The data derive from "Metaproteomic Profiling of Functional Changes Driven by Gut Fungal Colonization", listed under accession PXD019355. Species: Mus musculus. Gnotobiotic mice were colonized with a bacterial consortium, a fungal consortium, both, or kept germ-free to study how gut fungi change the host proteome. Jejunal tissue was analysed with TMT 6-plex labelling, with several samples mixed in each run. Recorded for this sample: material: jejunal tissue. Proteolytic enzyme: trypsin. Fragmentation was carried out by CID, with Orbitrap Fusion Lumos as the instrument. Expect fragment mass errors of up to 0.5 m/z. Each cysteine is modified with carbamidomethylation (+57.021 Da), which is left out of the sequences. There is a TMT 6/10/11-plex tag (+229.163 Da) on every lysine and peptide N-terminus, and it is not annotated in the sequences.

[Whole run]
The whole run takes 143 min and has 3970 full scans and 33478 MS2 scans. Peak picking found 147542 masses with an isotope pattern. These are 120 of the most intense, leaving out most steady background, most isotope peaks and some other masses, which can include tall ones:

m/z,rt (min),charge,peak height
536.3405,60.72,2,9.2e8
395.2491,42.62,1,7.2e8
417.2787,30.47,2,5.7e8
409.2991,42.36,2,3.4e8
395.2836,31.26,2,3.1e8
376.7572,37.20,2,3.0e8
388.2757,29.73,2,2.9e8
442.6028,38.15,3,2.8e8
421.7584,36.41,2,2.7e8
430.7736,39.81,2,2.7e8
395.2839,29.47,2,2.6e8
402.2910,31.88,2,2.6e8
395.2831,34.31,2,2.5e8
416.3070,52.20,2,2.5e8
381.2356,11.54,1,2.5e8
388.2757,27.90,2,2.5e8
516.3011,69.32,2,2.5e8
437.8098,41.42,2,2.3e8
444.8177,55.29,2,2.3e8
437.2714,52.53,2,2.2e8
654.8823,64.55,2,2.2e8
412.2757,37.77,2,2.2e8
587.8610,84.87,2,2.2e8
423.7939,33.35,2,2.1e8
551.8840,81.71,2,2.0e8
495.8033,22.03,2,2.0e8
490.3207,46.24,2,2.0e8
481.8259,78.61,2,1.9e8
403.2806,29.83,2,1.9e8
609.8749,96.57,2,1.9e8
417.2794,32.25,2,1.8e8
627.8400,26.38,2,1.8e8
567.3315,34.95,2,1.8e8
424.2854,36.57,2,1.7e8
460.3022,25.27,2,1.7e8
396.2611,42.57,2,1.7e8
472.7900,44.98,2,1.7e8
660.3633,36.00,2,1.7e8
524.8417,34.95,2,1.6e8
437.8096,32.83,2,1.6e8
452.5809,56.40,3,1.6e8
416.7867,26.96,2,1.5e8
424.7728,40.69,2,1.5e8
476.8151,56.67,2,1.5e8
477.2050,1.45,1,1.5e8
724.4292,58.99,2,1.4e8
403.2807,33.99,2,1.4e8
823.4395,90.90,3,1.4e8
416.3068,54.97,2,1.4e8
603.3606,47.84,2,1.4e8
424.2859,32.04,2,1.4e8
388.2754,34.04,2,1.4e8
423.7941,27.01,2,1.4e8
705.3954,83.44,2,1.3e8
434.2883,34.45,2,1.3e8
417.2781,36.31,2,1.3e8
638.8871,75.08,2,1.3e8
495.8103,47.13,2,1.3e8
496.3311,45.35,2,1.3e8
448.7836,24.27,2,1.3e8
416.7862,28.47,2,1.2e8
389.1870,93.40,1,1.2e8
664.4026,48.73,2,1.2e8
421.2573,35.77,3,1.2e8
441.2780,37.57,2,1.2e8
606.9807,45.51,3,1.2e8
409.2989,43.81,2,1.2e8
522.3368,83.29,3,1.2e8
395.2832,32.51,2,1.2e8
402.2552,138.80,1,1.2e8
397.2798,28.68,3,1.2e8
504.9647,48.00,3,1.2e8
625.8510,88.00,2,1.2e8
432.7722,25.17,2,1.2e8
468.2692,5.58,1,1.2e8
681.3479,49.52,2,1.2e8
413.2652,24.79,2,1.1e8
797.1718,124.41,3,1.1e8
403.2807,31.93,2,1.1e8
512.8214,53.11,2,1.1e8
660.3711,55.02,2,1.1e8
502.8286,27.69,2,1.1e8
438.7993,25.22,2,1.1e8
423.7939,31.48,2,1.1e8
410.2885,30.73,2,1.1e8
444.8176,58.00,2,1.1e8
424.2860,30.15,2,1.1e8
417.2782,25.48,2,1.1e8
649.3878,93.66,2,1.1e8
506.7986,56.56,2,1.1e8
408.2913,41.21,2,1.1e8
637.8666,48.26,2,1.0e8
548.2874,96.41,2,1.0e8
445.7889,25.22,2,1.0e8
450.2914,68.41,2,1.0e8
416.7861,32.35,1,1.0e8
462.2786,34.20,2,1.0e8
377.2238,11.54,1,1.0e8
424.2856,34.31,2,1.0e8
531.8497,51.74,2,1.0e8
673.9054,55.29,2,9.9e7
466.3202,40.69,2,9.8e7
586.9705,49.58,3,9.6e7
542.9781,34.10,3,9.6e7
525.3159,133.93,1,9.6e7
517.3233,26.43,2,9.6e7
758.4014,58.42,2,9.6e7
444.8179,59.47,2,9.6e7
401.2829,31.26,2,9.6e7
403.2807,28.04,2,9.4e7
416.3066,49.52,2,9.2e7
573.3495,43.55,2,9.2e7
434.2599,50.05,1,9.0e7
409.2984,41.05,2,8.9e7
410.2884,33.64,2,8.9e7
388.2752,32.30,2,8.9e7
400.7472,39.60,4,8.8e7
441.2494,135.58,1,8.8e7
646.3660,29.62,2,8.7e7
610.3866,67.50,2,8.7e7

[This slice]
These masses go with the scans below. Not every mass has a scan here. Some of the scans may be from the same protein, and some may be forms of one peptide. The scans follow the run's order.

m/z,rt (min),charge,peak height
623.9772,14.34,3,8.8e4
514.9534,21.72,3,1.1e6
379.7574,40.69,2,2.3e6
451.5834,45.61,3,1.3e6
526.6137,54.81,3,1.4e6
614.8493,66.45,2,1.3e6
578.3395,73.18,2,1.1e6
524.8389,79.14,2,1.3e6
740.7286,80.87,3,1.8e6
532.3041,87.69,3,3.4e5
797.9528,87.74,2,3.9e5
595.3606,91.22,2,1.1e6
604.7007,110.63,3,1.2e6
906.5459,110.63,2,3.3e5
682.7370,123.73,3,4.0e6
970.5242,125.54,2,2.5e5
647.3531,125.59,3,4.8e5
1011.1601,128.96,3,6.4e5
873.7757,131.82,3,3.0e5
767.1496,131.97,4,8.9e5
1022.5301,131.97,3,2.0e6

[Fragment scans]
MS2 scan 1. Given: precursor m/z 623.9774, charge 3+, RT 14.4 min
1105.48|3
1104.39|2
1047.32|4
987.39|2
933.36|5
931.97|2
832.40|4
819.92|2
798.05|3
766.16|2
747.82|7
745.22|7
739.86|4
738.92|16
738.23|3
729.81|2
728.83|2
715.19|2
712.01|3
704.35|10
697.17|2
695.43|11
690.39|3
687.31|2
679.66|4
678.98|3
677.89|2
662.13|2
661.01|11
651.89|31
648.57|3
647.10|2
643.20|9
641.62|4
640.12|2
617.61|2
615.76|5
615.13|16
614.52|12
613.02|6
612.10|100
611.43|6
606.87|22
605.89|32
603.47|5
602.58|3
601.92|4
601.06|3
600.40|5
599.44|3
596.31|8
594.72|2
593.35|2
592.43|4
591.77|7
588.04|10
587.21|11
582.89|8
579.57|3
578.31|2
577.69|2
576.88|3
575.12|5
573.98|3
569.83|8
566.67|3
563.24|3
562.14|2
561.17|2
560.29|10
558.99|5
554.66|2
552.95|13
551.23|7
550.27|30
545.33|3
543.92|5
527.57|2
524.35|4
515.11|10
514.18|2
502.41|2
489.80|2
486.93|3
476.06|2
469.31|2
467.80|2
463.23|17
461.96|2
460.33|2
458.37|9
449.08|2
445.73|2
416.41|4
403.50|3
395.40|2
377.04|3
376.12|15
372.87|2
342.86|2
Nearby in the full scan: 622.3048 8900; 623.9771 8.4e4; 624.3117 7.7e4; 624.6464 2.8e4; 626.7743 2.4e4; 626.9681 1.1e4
Assigned peaks: 376.12 y1 +K; 463.23 y2 +S; 550.27 y3 +S; 745.22 b5; 832.40 b6 +S; 933.36 b7 +T; 1047.32 b8 +N; 552.95 b9 2+ +G; 596.31 b10 2+ +S; 661.01 b11 2+ +E; 704.35 b12 2+ +S; 458.37 b7-H2O 2+; 515.11 b8-H2O 2+; 587.21 b10-H2O 2+; 651.89 b11-H2O 2+; 695.43 b12-H2O 2+; 738.92 b13-H2O 2+; 377.04 y1 iso1; 551.23 y3 iso1
Possible sequences:
#1 EQSGNSTNGSESSK, 99%

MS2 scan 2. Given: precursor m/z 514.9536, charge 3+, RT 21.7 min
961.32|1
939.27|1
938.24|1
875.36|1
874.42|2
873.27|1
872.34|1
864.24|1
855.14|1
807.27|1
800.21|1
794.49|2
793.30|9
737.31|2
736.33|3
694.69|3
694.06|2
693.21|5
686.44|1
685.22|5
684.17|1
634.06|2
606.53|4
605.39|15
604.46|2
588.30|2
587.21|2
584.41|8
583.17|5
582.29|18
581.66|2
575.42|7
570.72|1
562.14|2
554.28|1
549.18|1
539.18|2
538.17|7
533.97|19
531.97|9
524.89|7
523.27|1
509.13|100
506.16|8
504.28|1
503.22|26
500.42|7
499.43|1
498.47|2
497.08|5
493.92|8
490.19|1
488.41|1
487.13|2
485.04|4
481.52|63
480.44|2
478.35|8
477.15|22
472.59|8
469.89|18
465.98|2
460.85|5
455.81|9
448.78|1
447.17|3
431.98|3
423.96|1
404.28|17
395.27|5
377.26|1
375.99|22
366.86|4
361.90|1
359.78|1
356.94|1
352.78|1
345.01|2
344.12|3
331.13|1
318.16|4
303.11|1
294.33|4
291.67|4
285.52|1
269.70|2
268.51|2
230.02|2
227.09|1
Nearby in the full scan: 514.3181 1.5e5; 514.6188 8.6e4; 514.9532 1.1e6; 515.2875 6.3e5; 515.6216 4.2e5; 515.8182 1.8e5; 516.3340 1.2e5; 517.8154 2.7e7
Assigned peaks: 477.15 y2 +TK; 605.39 y3 +Q; 736.33 y4 +M; 793.30 y5 +G; 481.52 y7 2+ +PA; 531.97 y8 2+ +T; 344.12 b2 +GG; 582.29 b4 +HT; 291.67 b4 2+; 404.28 b7 2+ +PAG; 469.89 b8 2+ +M; 533.97 b9 2+ +Q; 584.41 b10 2+ +T; 588.30 y3-NH3; 375.99 b6 2+ or y1; 509.13 parent-H2O 3+; 478.35 y2 iso1; 583.17 b4 iso1; 606.53 y3 iso1; 737.31 y4 iso1; 794.49 y5 iso1
Possible sequences:
#1 GGHTPAGMQTK, 99%

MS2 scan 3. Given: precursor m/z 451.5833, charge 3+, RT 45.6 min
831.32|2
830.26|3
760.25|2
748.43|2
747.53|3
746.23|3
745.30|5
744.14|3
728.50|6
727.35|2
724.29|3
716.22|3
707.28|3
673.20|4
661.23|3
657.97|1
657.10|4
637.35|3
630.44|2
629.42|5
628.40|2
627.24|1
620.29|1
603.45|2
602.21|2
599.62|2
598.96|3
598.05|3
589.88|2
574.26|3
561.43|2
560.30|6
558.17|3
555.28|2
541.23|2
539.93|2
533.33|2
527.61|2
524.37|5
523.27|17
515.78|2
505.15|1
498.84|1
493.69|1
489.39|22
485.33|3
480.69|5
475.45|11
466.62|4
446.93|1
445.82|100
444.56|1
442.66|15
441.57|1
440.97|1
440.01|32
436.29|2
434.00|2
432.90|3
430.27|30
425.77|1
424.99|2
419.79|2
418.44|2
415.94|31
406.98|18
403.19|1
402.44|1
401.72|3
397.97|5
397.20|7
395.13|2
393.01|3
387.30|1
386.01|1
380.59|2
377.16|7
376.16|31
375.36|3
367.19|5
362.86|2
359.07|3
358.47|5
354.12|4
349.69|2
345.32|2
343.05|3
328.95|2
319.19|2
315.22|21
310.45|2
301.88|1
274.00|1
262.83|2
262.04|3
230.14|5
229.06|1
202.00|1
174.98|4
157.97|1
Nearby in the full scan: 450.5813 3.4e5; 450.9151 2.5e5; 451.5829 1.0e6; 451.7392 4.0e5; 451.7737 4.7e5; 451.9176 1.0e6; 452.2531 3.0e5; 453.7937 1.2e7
Assigned peaks: 376.16 y1 +K; 523.27 y2 +F; 637.35 y3 +N; 724.29 y4 +S; 367.19 b1 +H; 629.42 b3 +FD; 315.22 b3 2+; 716.22 b4 +S; 830.26 b5 +N; 415.94 b5 2+; 489.39 b6 2+ +F; 406.98 b5-H2O 2+; 445.82 parent-H2O 3+; 377.16 y1 iso1; 524.37 y2 iso1; 630.44 b3 iso1; 831.32 b5 iso1
Possible sequences:
#1 HFDSNFK, 98%

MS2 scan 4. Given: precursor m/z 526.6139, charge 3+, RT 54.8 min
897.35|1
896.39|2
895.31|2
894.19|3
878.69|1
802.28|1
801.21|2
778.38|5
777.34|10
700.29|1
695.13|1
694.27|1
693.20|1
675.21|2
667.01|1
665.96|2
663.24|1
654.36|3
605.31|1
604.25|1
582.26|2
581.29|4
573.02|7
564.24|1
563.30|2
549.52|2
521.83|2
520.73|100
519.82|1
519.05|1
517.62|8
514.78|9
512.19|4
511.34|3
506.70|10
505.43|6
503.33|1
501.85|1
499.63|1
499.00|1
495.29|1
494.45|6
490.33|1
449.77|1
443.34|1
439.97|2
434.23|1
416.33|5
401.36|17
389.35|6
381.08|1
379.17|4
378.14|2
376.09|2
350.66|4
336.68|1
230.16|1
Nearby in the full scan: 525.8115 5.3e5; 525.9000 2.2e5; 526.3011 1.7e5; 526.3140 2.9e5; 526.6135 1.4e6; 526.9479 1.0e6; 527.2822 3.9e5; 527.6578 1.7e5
Assigned peaks: 581.29 y6; 777.34 y8 +PV; 389.35 y8 2+; 416.33 b2 +GE; 563.30 b3 +F; 350.66 b4 2+ +H; 801.21 b5 +T; 401.36 b5 2+; 573.02 y11-H2O 2+; 654.36 b11-H2O 2+; 520.73 parent-H2O 3+; 582.26 y6 iso1; 778.38 y8 iso1; 802.28 b5 iso1
Possible sequences:
#1 GEFHTPVTVAGPH, 99%

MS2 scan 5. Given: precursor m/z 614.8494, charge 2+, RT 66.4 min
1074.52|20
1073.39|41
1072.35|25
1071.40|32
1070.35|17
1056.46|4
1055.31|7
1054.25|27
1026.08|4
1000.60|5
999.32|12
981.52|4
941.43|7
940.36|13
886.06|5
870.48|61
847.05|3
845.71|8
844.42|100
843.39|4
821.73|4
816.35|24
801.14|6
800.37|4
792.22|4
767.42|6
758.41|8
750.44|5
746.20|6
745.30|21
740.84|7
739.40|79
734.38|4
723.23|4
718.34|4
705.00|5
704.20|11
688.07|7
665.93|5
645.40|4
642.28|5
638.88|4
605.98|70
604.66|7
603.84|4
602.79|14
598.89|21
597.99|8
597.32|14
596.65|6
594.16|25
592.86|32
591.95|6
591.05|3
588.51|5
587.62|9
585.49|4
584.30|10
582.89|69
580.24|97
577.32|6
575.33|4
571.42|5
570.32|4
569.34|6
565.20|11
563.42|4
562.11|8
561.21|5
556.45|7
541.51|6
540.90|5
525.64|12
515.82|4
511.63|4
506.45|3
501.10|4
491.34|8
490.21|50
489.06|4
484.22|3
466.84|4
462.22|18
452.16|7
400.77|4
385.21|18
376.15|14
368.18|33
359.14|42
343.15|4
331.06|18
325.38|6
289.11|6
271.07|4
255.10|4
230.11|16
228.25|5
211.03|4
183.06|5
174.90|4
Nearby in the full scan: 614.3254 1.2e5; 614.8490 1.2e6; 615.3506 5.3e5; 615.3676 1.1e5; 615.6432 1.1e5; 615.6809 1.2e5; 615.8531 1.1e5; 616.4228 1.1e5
Assigned peaks: 385.21 y3 +PLR; 484.22 y4 +V; 642.28 y6 +TG; 739.40 y7 +P; 870.48 y8 +M; 359.14 b1 +E; 490.21 b2 +M; 745.30 b5 +PTG; 844.42 b6 +V; 368.18 y3-NH3; 569.34 b3-H2O; 331.06 a1; 462.22 a2; 605.98 parent-H2O 2+; 491.34 b2 iso1; 746.20 b5 iso1
Possible sequences:
#1 EMPTGVPLR, 99%

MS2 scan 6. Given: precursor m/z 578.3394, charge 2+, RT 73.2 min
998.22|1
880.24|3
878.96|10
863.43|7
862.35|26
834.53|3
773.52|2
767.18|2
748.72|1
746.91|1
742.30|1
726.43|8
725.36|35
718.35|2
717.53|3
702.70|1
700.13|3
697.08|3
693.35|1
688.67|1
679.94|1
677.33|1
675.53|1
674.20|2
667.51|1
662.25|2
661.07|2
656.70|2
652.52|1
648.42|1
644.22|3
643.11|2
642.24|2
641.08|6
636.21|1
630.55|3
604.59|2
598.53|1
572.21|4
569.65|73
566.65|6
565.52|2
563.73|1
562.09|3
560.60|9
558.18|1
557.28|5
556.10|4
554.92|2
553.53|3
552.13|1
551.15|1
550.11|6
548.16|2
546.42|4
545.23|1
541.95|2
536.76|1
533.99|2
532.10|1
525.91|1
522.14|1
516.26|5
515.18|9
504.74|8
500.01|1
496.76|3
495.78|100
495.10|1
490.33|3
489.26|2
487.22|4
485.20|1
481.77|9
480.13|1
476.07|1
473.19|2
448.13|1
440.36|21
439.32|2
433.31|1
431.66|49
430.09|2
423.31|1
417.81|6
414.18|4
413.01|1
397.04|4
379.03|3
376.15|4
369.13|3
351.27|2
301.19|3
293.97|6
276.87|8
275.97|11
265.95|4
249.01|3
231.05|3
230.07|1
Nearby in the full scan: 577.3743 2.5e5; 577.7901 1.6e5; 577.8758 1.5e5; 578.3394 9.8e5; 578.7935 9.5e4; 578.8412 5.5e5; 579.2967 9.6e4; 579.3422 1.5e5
Assigned peaks: 293.97 y2 +QF; 301.19 b1 +A; 414.18 b2 +I; 515.18 b3 +T; 725.36 b5 +PL; 862.35 b6 +H; 431.66 b6 2+; 495.78 b7 2+ +Q; 275.97 y2-H2O; 487.22 a3; 569.65 parent-H2O 2+; 726.43 b5 iso1; 863.43 b6 iso1
Possible sequences:
#1 AITPLHQF, 90%

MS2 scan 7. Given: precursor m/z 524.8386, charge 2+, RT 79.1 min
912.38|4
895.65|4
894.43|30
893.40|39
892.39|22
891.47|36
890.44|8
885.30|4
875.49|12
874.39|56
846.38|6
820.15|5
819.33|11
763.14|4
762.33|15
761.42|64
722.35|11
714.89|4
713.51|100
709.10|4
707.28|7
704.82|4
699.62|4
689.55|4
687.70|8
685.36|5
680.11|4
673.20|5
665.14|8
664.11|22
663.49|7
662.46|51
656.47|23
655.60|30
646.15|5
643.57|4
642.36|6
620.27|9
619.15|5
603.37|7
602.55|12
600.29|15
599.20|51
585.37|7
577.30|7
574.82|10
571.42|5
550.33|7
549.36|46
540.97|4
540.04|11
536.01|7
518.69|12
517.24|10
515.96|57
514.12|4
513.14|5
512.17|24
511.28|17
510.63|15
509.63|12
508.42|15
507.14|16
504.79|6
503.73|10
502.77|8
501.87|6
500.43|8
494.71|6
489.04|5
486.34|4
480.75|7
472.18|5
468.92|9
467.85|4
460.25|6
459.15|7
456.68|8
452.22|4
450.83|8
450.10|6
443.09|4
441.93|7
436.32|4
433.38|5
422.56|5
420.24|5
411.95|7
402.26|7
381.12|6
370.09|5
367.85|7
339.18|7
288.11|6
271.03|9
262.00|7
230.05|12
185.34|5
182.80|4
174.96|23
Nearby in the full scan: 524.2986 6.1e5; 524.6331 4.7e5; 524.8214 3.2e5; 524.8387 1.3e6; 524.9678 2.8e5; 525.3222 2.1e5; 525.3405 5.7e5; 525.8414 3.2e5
Assigned peaks: 174.96 y1 +R; 288.11 y2 +L; 500.43 y4 +LV; 599.20 y5 +V; 450.10 b2 +GY; 549.36 b3 +V; 662.46 b4 +L; 761.42 b5 +V; 874.39 b6 +L; 271.03 y2-NH3; 370.09 y3-NH3; 515.96 parent-H2O 2+; 550.33 b3 iso1; 600.29 y5 iso1; 663.49 b4 iso1; 875.49 b6 iso1
Possible sequences:
#1 GYVLVLR, 98%

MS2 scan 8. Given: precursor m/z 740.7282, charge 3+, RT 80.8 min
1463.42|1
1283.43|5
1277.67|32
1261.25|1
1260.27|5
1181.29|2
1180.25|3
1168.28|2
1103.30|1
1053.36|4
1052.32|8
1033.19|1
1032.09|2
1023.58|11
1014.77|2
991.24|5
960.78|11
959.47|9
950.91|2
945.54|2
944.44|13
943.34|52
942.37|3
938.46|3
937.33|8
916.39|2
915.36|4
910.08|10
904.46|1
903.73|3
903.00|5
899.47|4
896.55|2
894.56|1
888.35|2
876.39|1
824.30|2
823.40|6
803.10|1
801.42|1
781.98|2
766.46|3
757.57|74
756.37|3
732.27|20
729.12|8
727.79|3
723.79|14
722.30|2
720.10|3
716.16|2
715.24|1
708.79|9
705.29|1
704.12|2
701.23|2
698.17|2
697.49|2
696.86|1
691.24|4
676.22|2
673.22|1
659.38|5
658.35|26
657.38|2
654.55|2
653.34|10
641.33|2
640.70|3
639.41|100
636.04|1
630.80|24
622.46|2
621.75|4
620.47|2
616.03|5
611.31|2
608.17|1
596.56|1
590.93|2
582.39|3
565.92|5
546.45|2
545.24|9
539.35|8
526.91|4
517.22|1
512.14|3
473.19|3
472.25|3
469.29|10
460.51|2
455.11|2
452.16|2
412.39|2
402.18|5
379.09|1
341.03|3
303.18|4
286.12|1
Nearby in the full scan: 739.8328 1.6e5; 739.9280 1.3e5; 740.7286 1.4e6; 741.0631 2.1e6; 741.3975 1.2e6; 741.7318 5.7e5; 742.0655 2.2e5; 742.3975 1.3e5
Assigned peaks: 303.18 y2 +QR; 402.18 y3 +V; 539.35 y4 +H; 653.34 y5 +N; 766.46 y6 +L; 823.40 y7 +G; 937.33 y8 +N; 469.29 y8 2+; 1052.32 y9 +D; 526.91 y9 2+; 590.93 y10 2+ +Q; 1277.67 y11 +P; 639.41 y11 2+; 732.27 y12 2+ +W; 781.98 y13 2+ +V; 545.24 b3 +DTV; 658.35 b4 +I; 757.57 b5 +V; 943.34 b6 +W; 727.79 b11 2+; 910.08 b14 2+ +LNH; 959.47 b15 2+ +V; 1023.58 b16 2+ +Q; 630.80 y11-NH3 2+ or y11-H2O 2+; 723.79 y12-NH3 2+ or y12-H2O 2+; 659.38 b4 iso1; 824.30 y7 iso1; 944.44 b6 iso1; 1053.36 y9 iso1
Possible sequences:
#1 DTVIVWPQDNGLNHVQR, 99%

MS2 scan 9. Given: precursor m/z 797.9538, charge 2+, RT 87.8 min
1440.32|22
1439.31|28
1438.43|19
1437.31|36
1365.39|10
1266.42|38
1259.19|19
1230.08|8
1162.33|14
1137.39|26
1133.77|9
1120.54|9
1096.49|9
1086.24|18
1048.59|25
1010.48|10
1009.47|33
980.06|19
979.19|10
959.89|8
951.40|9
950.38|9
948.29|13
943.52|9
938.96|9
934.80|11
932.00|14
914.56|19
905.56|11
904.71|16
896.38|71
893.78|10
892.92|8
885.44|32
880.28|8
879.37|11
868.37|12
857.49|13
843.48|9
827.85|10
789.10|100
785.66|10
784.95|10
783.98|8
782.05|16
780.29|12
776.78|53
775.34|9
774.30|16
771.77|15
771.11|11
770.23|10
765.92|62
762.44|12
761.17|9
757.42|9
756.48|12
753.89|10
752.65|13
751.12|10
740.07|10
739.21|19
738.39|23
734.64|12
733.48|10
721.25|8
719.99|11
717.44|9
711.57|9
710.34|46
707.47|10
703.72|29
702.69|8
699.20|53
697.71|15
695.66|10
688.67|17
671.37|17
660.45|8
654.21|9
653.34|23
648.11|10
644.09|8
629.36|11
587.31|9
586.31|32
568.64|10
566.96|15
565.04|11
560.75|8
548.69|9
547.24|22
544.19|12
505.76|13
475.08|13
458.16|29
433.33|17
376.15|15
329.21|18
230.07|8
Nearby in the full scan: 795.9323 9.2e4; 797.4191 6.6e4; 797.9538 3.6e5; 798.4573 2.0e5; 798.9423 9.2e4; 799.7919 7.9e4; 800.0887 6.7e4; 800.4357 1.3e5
Assigned peaks: 376.15 y1 +K; 433.33 y2 +G; 547.24 y3 +N; 710.34 y4 +Y; 896.38 y5 +W; 1009.47 y6 +L; 1137.39 y7 +Q; 1266.42 y8 +E; 329.21 b1 +V; 458.16 b2 +E; 586.31 b3 +Q; 699.20 b4 +L; 885.44 b5 +W; 879.37 y5-NH3; 1120.54 y7-NH3; 868.37 b5-NH3; 789.10 parent-H2O 2+; 587.31 b3 iso1; 880.28 y5-NH3 iso1; 1010.48 y6 iso1
Possible sequences:
#1 VEQLWYNGK, 99%

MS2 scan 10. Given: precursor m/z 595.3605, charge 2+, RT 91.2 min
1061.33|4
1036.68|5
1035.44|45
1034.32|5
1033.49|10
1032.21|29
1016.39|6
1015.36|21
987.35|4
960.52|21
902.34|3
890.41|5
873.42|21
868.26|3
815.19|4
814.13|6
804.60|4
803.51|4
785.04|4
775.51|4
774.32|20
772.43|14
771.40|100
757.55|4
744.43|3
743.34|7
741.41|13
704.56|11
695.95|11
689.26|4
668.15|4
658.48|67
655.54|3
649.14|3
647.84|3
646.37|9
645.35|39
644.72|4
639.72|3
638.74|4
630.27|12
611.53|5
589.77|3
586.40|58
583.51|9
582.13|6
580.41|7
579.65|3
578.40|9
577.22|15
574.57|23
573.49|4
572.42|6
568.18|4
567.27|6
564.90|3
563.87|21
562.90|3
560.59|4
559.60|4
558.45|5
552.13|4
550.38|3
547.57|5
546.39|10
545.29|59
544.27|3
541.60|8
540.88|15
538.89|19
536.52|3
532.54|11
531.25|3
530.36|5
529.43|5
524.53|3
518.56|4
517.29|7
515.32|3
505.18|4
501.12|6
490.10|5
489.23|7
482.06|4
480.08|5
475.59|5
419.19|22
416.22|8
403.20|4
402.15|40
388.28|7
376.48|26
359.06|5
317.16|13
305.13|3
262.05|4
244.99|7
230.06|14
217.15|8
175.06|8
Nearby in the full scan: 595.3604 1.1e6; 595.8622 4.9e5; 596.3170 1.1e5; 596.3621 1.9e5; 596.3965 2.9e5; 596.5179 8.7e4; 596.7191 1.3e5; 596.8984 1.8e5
Assigned peaks: 175.06 y1 +R; 419.19 y3 +PF; 645.35 y5 +II; 774.32 y6 +E; 873.42 y7 +V; 317.16 b1 +S; 416.22 b2 +V; 545.29 b3 +E; 658.48 b4 +I; 771.40 b5 +I; 305.13 y2-NH3; 402.15 y3-NH3; 517.29 a3; 586.40 parent-H2O 2+; 403.20 y3-NH3 iso1; 546.39 b3 iso1; 646.37 y5 iso1; 772.43 b5 iso1; 775.51 y6 iso1
Possible sequences:
#1 SVEIIPFR, 99%

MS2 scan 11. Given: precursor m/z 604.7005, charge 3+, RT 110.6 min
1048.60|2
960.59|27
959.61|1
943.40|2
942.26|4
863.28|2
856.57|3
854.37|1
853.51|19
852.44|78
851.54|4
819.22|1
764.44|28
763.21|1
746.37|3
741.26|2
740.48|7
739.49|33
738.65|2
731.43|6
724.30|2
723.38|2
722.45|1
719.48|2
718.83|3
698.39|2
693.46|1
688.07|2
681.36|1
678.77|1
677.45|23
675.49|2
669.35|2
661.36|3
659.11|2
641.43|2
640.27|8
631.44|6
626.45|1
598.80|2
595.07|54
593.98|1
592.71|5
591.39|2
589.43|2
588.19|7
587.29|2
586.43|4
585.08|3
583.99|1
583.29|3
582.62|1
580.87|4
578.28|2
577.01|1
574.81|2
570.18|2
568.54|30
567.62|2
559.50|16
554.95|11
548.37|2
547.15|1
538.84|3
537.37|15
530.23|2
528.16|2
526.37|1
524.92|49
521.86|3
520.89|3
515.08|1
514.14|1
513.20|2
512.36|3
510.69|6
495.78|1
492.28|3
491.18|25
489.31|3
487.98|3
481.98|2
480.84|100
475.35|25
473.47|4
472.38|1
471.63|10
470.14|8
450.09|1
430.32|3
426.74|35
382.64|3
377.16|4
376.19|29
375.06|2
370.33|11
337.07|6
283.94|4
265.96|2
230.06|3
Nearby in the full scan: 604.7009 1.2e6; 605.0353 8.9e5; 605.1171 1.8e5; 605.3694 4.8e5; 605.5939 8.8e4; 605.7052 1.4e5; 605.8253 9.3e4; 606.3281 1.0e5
Assigned peaks: 376.19 y1 +K; 491.18 y2 +D; 677.45 y4 +AD; 764.44 y5 +S; 863.28 y6 +V; 960.59 y7 +P; 480.84 y7 2+; 537.37 y8 2+ +L; 430.32 b2 +SI; 640.27 b4 +PI; 739.49 b5 +V; 370.33 b5 2+; 852.44 b6 +L; 426.74 b6 2+; 475.35 b7 2+ +P; 1048.60 b8 +V; 524.92 b8 2+; 568.54 b9 2+ +S; 661.36 b11 2+ +AD; 746.37 y5-H2O; 471.63 y7-H2O 2+; 559.50 b9-H2O 2+; 595.07 b10-H2O 2+; 377.16 y1 iso1; 492.28 y2 iso1; 641.43 b4 iso1; 740.48 b5 iso1; 853.51 b6 iso1
Possible sequences:
#1 SIPIVLPVSADDK, 99%

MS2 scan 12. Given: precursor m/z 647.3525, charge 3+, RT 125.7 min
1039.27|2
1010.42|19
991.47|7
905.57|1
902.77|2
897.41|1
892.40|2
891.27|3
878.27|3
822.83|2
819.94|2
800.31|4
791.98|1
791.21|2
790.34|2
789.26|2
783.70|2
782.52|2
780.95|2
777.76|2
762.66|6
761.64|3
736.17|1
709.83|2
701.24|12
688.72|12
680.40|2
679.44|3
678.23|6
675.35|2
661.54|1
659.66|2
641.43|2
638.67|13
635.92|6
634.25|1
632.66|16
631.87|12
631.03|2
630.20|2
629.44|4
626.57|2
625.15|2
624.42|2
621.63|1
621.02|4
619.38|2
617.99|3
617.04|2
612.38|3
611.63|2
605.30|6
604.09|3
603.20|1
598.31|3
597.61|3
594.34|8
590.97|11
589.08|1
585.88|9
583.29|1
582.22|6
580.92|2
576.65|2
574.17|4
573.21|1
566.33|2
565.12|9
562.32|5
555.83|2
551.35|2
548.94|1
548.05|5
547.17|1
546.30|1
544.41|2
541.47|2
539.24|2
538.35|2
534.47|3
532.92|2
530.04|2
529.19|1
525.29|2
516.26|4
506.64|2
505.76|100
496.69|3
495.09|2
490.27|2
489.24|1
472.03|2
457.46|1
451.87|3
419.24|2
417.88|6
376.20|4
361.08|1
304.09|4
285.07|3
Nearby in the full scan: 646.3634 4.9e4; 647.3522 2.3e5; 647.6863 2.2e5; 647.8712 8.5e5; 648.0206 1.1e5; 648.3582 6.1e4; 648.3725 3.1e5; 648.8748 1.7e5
Assigned peaks: 304.09 y2 +ER; 565.12 y5 +FGG; 678.23 y6 +L; 891.27 y8 +NV; 789.26 b6; 631.87 b10 2+; 688.72 b11 2+ +L; 376.20 a2; 892.40 y8 iso1
Possible sequences:
#1 SSSGLQIFNVLFGGER, 90%

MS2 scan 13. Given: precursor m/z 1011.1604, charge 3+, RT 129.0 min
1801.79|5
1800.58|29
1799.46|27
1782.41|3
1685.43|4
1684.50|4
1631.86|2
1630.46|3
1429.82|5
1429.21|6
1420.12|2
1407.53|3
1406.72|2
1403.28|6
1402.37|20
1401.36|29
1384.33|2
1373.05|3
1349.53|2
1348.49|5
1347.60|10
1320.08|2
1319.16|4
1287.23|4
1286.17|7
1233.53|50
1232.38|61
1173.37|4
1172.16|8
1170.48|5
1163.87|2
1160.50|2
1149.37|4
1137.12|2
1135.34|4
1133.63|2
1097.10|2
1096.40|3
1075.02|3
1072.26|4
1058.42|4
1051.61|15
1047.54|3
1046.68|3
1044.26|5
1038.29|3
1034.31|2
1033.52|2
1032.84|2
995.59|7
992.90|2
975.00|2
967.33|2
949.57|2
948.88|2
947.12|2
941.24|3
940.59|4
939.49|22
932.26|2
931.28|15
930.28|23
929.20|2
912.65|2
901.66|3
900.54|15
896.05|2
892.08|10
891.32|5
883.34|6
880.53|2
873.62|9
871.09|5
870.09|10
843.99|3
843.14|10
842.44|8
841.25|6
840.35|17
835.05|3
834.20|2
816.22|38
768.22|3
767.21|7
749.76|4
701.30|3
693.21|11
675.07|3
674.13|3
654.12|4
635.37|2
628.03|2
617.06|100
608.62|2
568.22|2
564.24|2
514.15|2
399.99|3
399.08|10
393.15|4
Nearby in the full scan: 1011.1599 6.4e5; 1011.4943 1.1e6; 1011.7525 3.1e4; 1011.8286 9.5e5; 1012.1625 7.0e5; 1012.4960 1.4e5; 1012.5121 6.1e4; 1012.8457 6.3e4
Assigned peaks: 564.24 y4; 693.21 y5 +E; 840.35 y6 +F; 939.49 y7 +V; 1038.29 y8 +V; 1135.34 y9 +P; 568.22 y9 2+; 1232.38 y10 +P; 617.06 y10 2+; 1347.60 y11 +D; 674.13 y11 2+; 816.22 y13 2+ +PW; 873.62 y14 2+ +D; 1051.61 y17 2+ +NQN; 393.15 b1 +Y; 654.12 b4 +SSS; 1044.26 b7 +LYN; 1401.36 b10 +QND; 749.76 b11 2+ +P; 1684.50 b12 +W; 843.14 b12 2+; 1799.46 b13 +D; 900.54 b13 2+; 1096.40 b17 2+; 1429.21 b22 2+; 675.07 y5-H2O; 930.28 b6 or y15 2+; 841.25 y6 iso1; 940.59 y7 iso1; 1233.53 y10 iso1; 1348.49 y11 iso1; 1402.37 b10 iso1; 1685.43 b12 iso1; 1800.58 b13 iso1
Possible sequences:
#1 YSSSLYNQNDPWDPPVVFEEFLR, 99%

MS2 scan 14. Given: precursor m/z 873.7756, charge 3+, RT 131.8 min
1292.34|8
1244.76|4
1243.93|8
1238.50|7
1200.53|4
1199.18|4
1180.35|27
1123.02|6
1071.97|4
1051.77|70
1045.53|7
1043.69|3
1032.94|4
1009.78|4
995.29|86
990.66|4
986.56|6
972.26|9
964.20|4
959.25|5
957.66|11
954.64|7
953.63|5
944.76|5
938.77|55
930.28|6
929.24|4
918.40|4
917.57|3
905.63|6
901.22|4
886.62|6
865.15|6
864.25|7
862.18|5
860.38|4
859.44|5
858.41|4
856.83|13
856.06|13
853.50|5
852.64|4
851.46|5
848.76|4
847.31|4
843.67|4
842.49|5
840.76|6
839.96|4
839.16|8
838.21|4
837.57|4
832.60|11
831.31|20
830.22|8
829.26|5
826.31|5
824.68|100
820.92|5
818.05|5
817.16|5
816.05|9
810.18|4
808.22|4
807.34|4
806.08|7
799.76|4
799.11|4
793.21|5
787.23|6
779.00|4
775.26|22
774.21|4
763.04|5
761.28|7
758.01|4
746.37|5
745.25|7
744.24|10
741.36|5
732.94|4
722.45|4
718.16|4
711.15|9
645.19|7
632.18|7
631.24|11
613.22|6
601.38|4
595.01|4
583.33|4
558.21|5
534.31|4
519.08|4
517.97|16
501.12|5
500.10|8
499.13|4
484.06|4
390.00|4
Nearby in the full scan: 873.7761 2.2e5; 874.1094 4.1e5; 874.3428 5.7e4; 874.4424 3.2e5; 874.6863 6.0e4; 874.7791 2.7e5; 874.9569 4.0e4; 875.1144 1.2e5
Assigned peaks: 390.00 y3 +EQN; 517.97 y4 +Q; 631.24 y5 +L; 744.24 y6 +L; 972.26 y8 +VE; 558.21 b3 +TNL; 645.19 b4 +S; 831.31 b6 +SV; 918.40 b7 +S; 1292.34 b10 +DCV; 711.15 b11 2+ +Q; 775.26 b12 2+ +Q; 824.68 b13 2+ +V; 938.77 b15 2+ +VE; 995.29 b16 2+ +L; 1051.77 b17 2+ +L; 1180.35 b19 2+ +QE; 519.08 y4 iso1
Possible sequences:
#1 TNLSSVSDCVQQVVELLQEQN, 90%

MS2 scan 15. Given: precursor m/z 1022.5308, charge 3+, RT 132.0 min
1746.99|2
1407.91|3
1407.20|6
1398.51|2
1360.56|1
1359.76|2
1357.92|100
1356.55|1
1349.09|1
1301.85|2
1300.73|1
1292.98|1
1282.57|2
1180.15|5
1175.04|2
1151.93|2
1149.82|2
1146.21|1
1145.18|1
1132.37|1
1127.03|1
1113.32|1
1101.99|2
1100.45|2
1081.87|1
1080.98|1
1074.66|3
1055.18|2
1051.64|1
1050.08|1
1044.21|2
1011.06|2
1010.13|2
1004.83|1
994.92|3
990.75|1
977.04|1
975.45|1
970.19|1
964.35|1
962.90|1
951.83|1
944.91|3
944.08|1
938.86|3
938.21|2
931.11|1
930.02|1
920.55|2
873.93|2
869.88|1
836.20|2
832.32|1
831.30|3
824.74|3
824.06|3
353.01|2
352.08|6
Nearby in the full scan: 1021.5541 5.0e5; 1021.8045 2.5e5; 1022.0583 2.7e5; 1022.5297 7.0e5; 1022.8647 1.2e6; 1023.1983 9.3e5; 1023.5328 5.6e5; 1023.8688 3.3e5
Against scan 14, this peptide measures about 446.27 Da heavier. The peaks in common include scan 14's b6, b13 2+, b15 2+, b16 2+ and b19 2+.
Assigned peaks: 352.08 y3 +VPH; 1074.66 y18 2+; 831.30 b6; 824.74 b13 2+; 873.93 b14 2+ +V; 938.86 b15 2+ +E; 994.92 b16 2+ +L; 1180.15 b19 2+ +LQE; 1357.92 b22 2+ +QNI; 1407.20 b23 2+ +V; 353.01 y3 iso1; 832.32 b6 iso1
Possible sequences:
#1 TNLSSVSDCVQQVVELLQEQNIVPH, 90%

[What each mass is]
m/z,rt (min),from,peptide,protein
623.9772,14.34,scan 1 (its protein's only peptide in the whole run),EQSGNSTNGSESSK,Sp1 (rests on one peptide)
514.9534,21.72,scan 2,GGHTPAGMQTK,Aoc1
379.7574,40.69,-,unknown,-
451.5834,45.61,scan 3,HFDSNFK,Aoc1
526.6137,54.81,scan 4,GEFHTPVTVAGPH,Aoc1
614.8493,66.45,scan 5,EMPTGVPLR,Aoc1
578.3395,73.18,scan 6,AITPLHQF,Aoc1
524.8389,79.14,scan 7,GYVLVLR,Aoc1
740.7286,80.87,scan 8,DTVIVWPQDNGLNHVQR,Aoc1
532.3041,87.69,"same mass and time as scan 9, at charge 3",VEQLWYNGK,Aoc1
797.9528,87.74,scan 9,VEQLWYNGK,Aoc1
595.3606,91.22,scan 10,SVEIIPFR,Papss2
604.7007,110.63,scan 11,SIPIVLPVSADDK,Papss2
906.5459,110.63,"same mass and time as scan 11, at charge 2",SIPIVLPVSADDK,Papss2
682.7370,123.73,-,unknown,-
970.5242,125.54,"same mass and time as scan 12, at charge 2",SSSGLQIFNVLFGGER,Aoc1
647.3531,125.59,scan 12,SSSGLQIFNVLFGGER,Aoc1
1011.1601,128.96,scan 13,YSSSLYNQNDPWDPPVVFEEFLR,Aoc1
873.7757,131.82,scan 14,TNLSSVSDCVQQVVELLQEQN,Papss2
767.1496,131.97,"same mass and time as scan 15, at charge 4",TNLSSVSDCVQQVVELLQEQNIVPH,Papss2
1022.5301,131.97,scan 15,TNLSSVSDCVQQVVELLQEQNIVPH,Papss2

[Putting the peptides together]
- Scans 2, 3, 4, 5, 6, 7, 8, 9, 12 and 13: 10 peptides of Diamine oxidase [copper-containing] (Aoc1, Q8JZQ5). These scans cover residues 158-165, 233-241, 289-301, 330-345, 360-370, 420-428, 430-436, 447-453, 633-655 and 712-728 of its 751 residues.
- Scans 10, 11, 14 and 15: 4 peptides of Bifunctional 3'-phosphoadenosine 5'-phosphosulfate synthase 2 (Papss2, O88428). These scans cover residues 195-219, 301-313 and 550-557 of its 621 residues.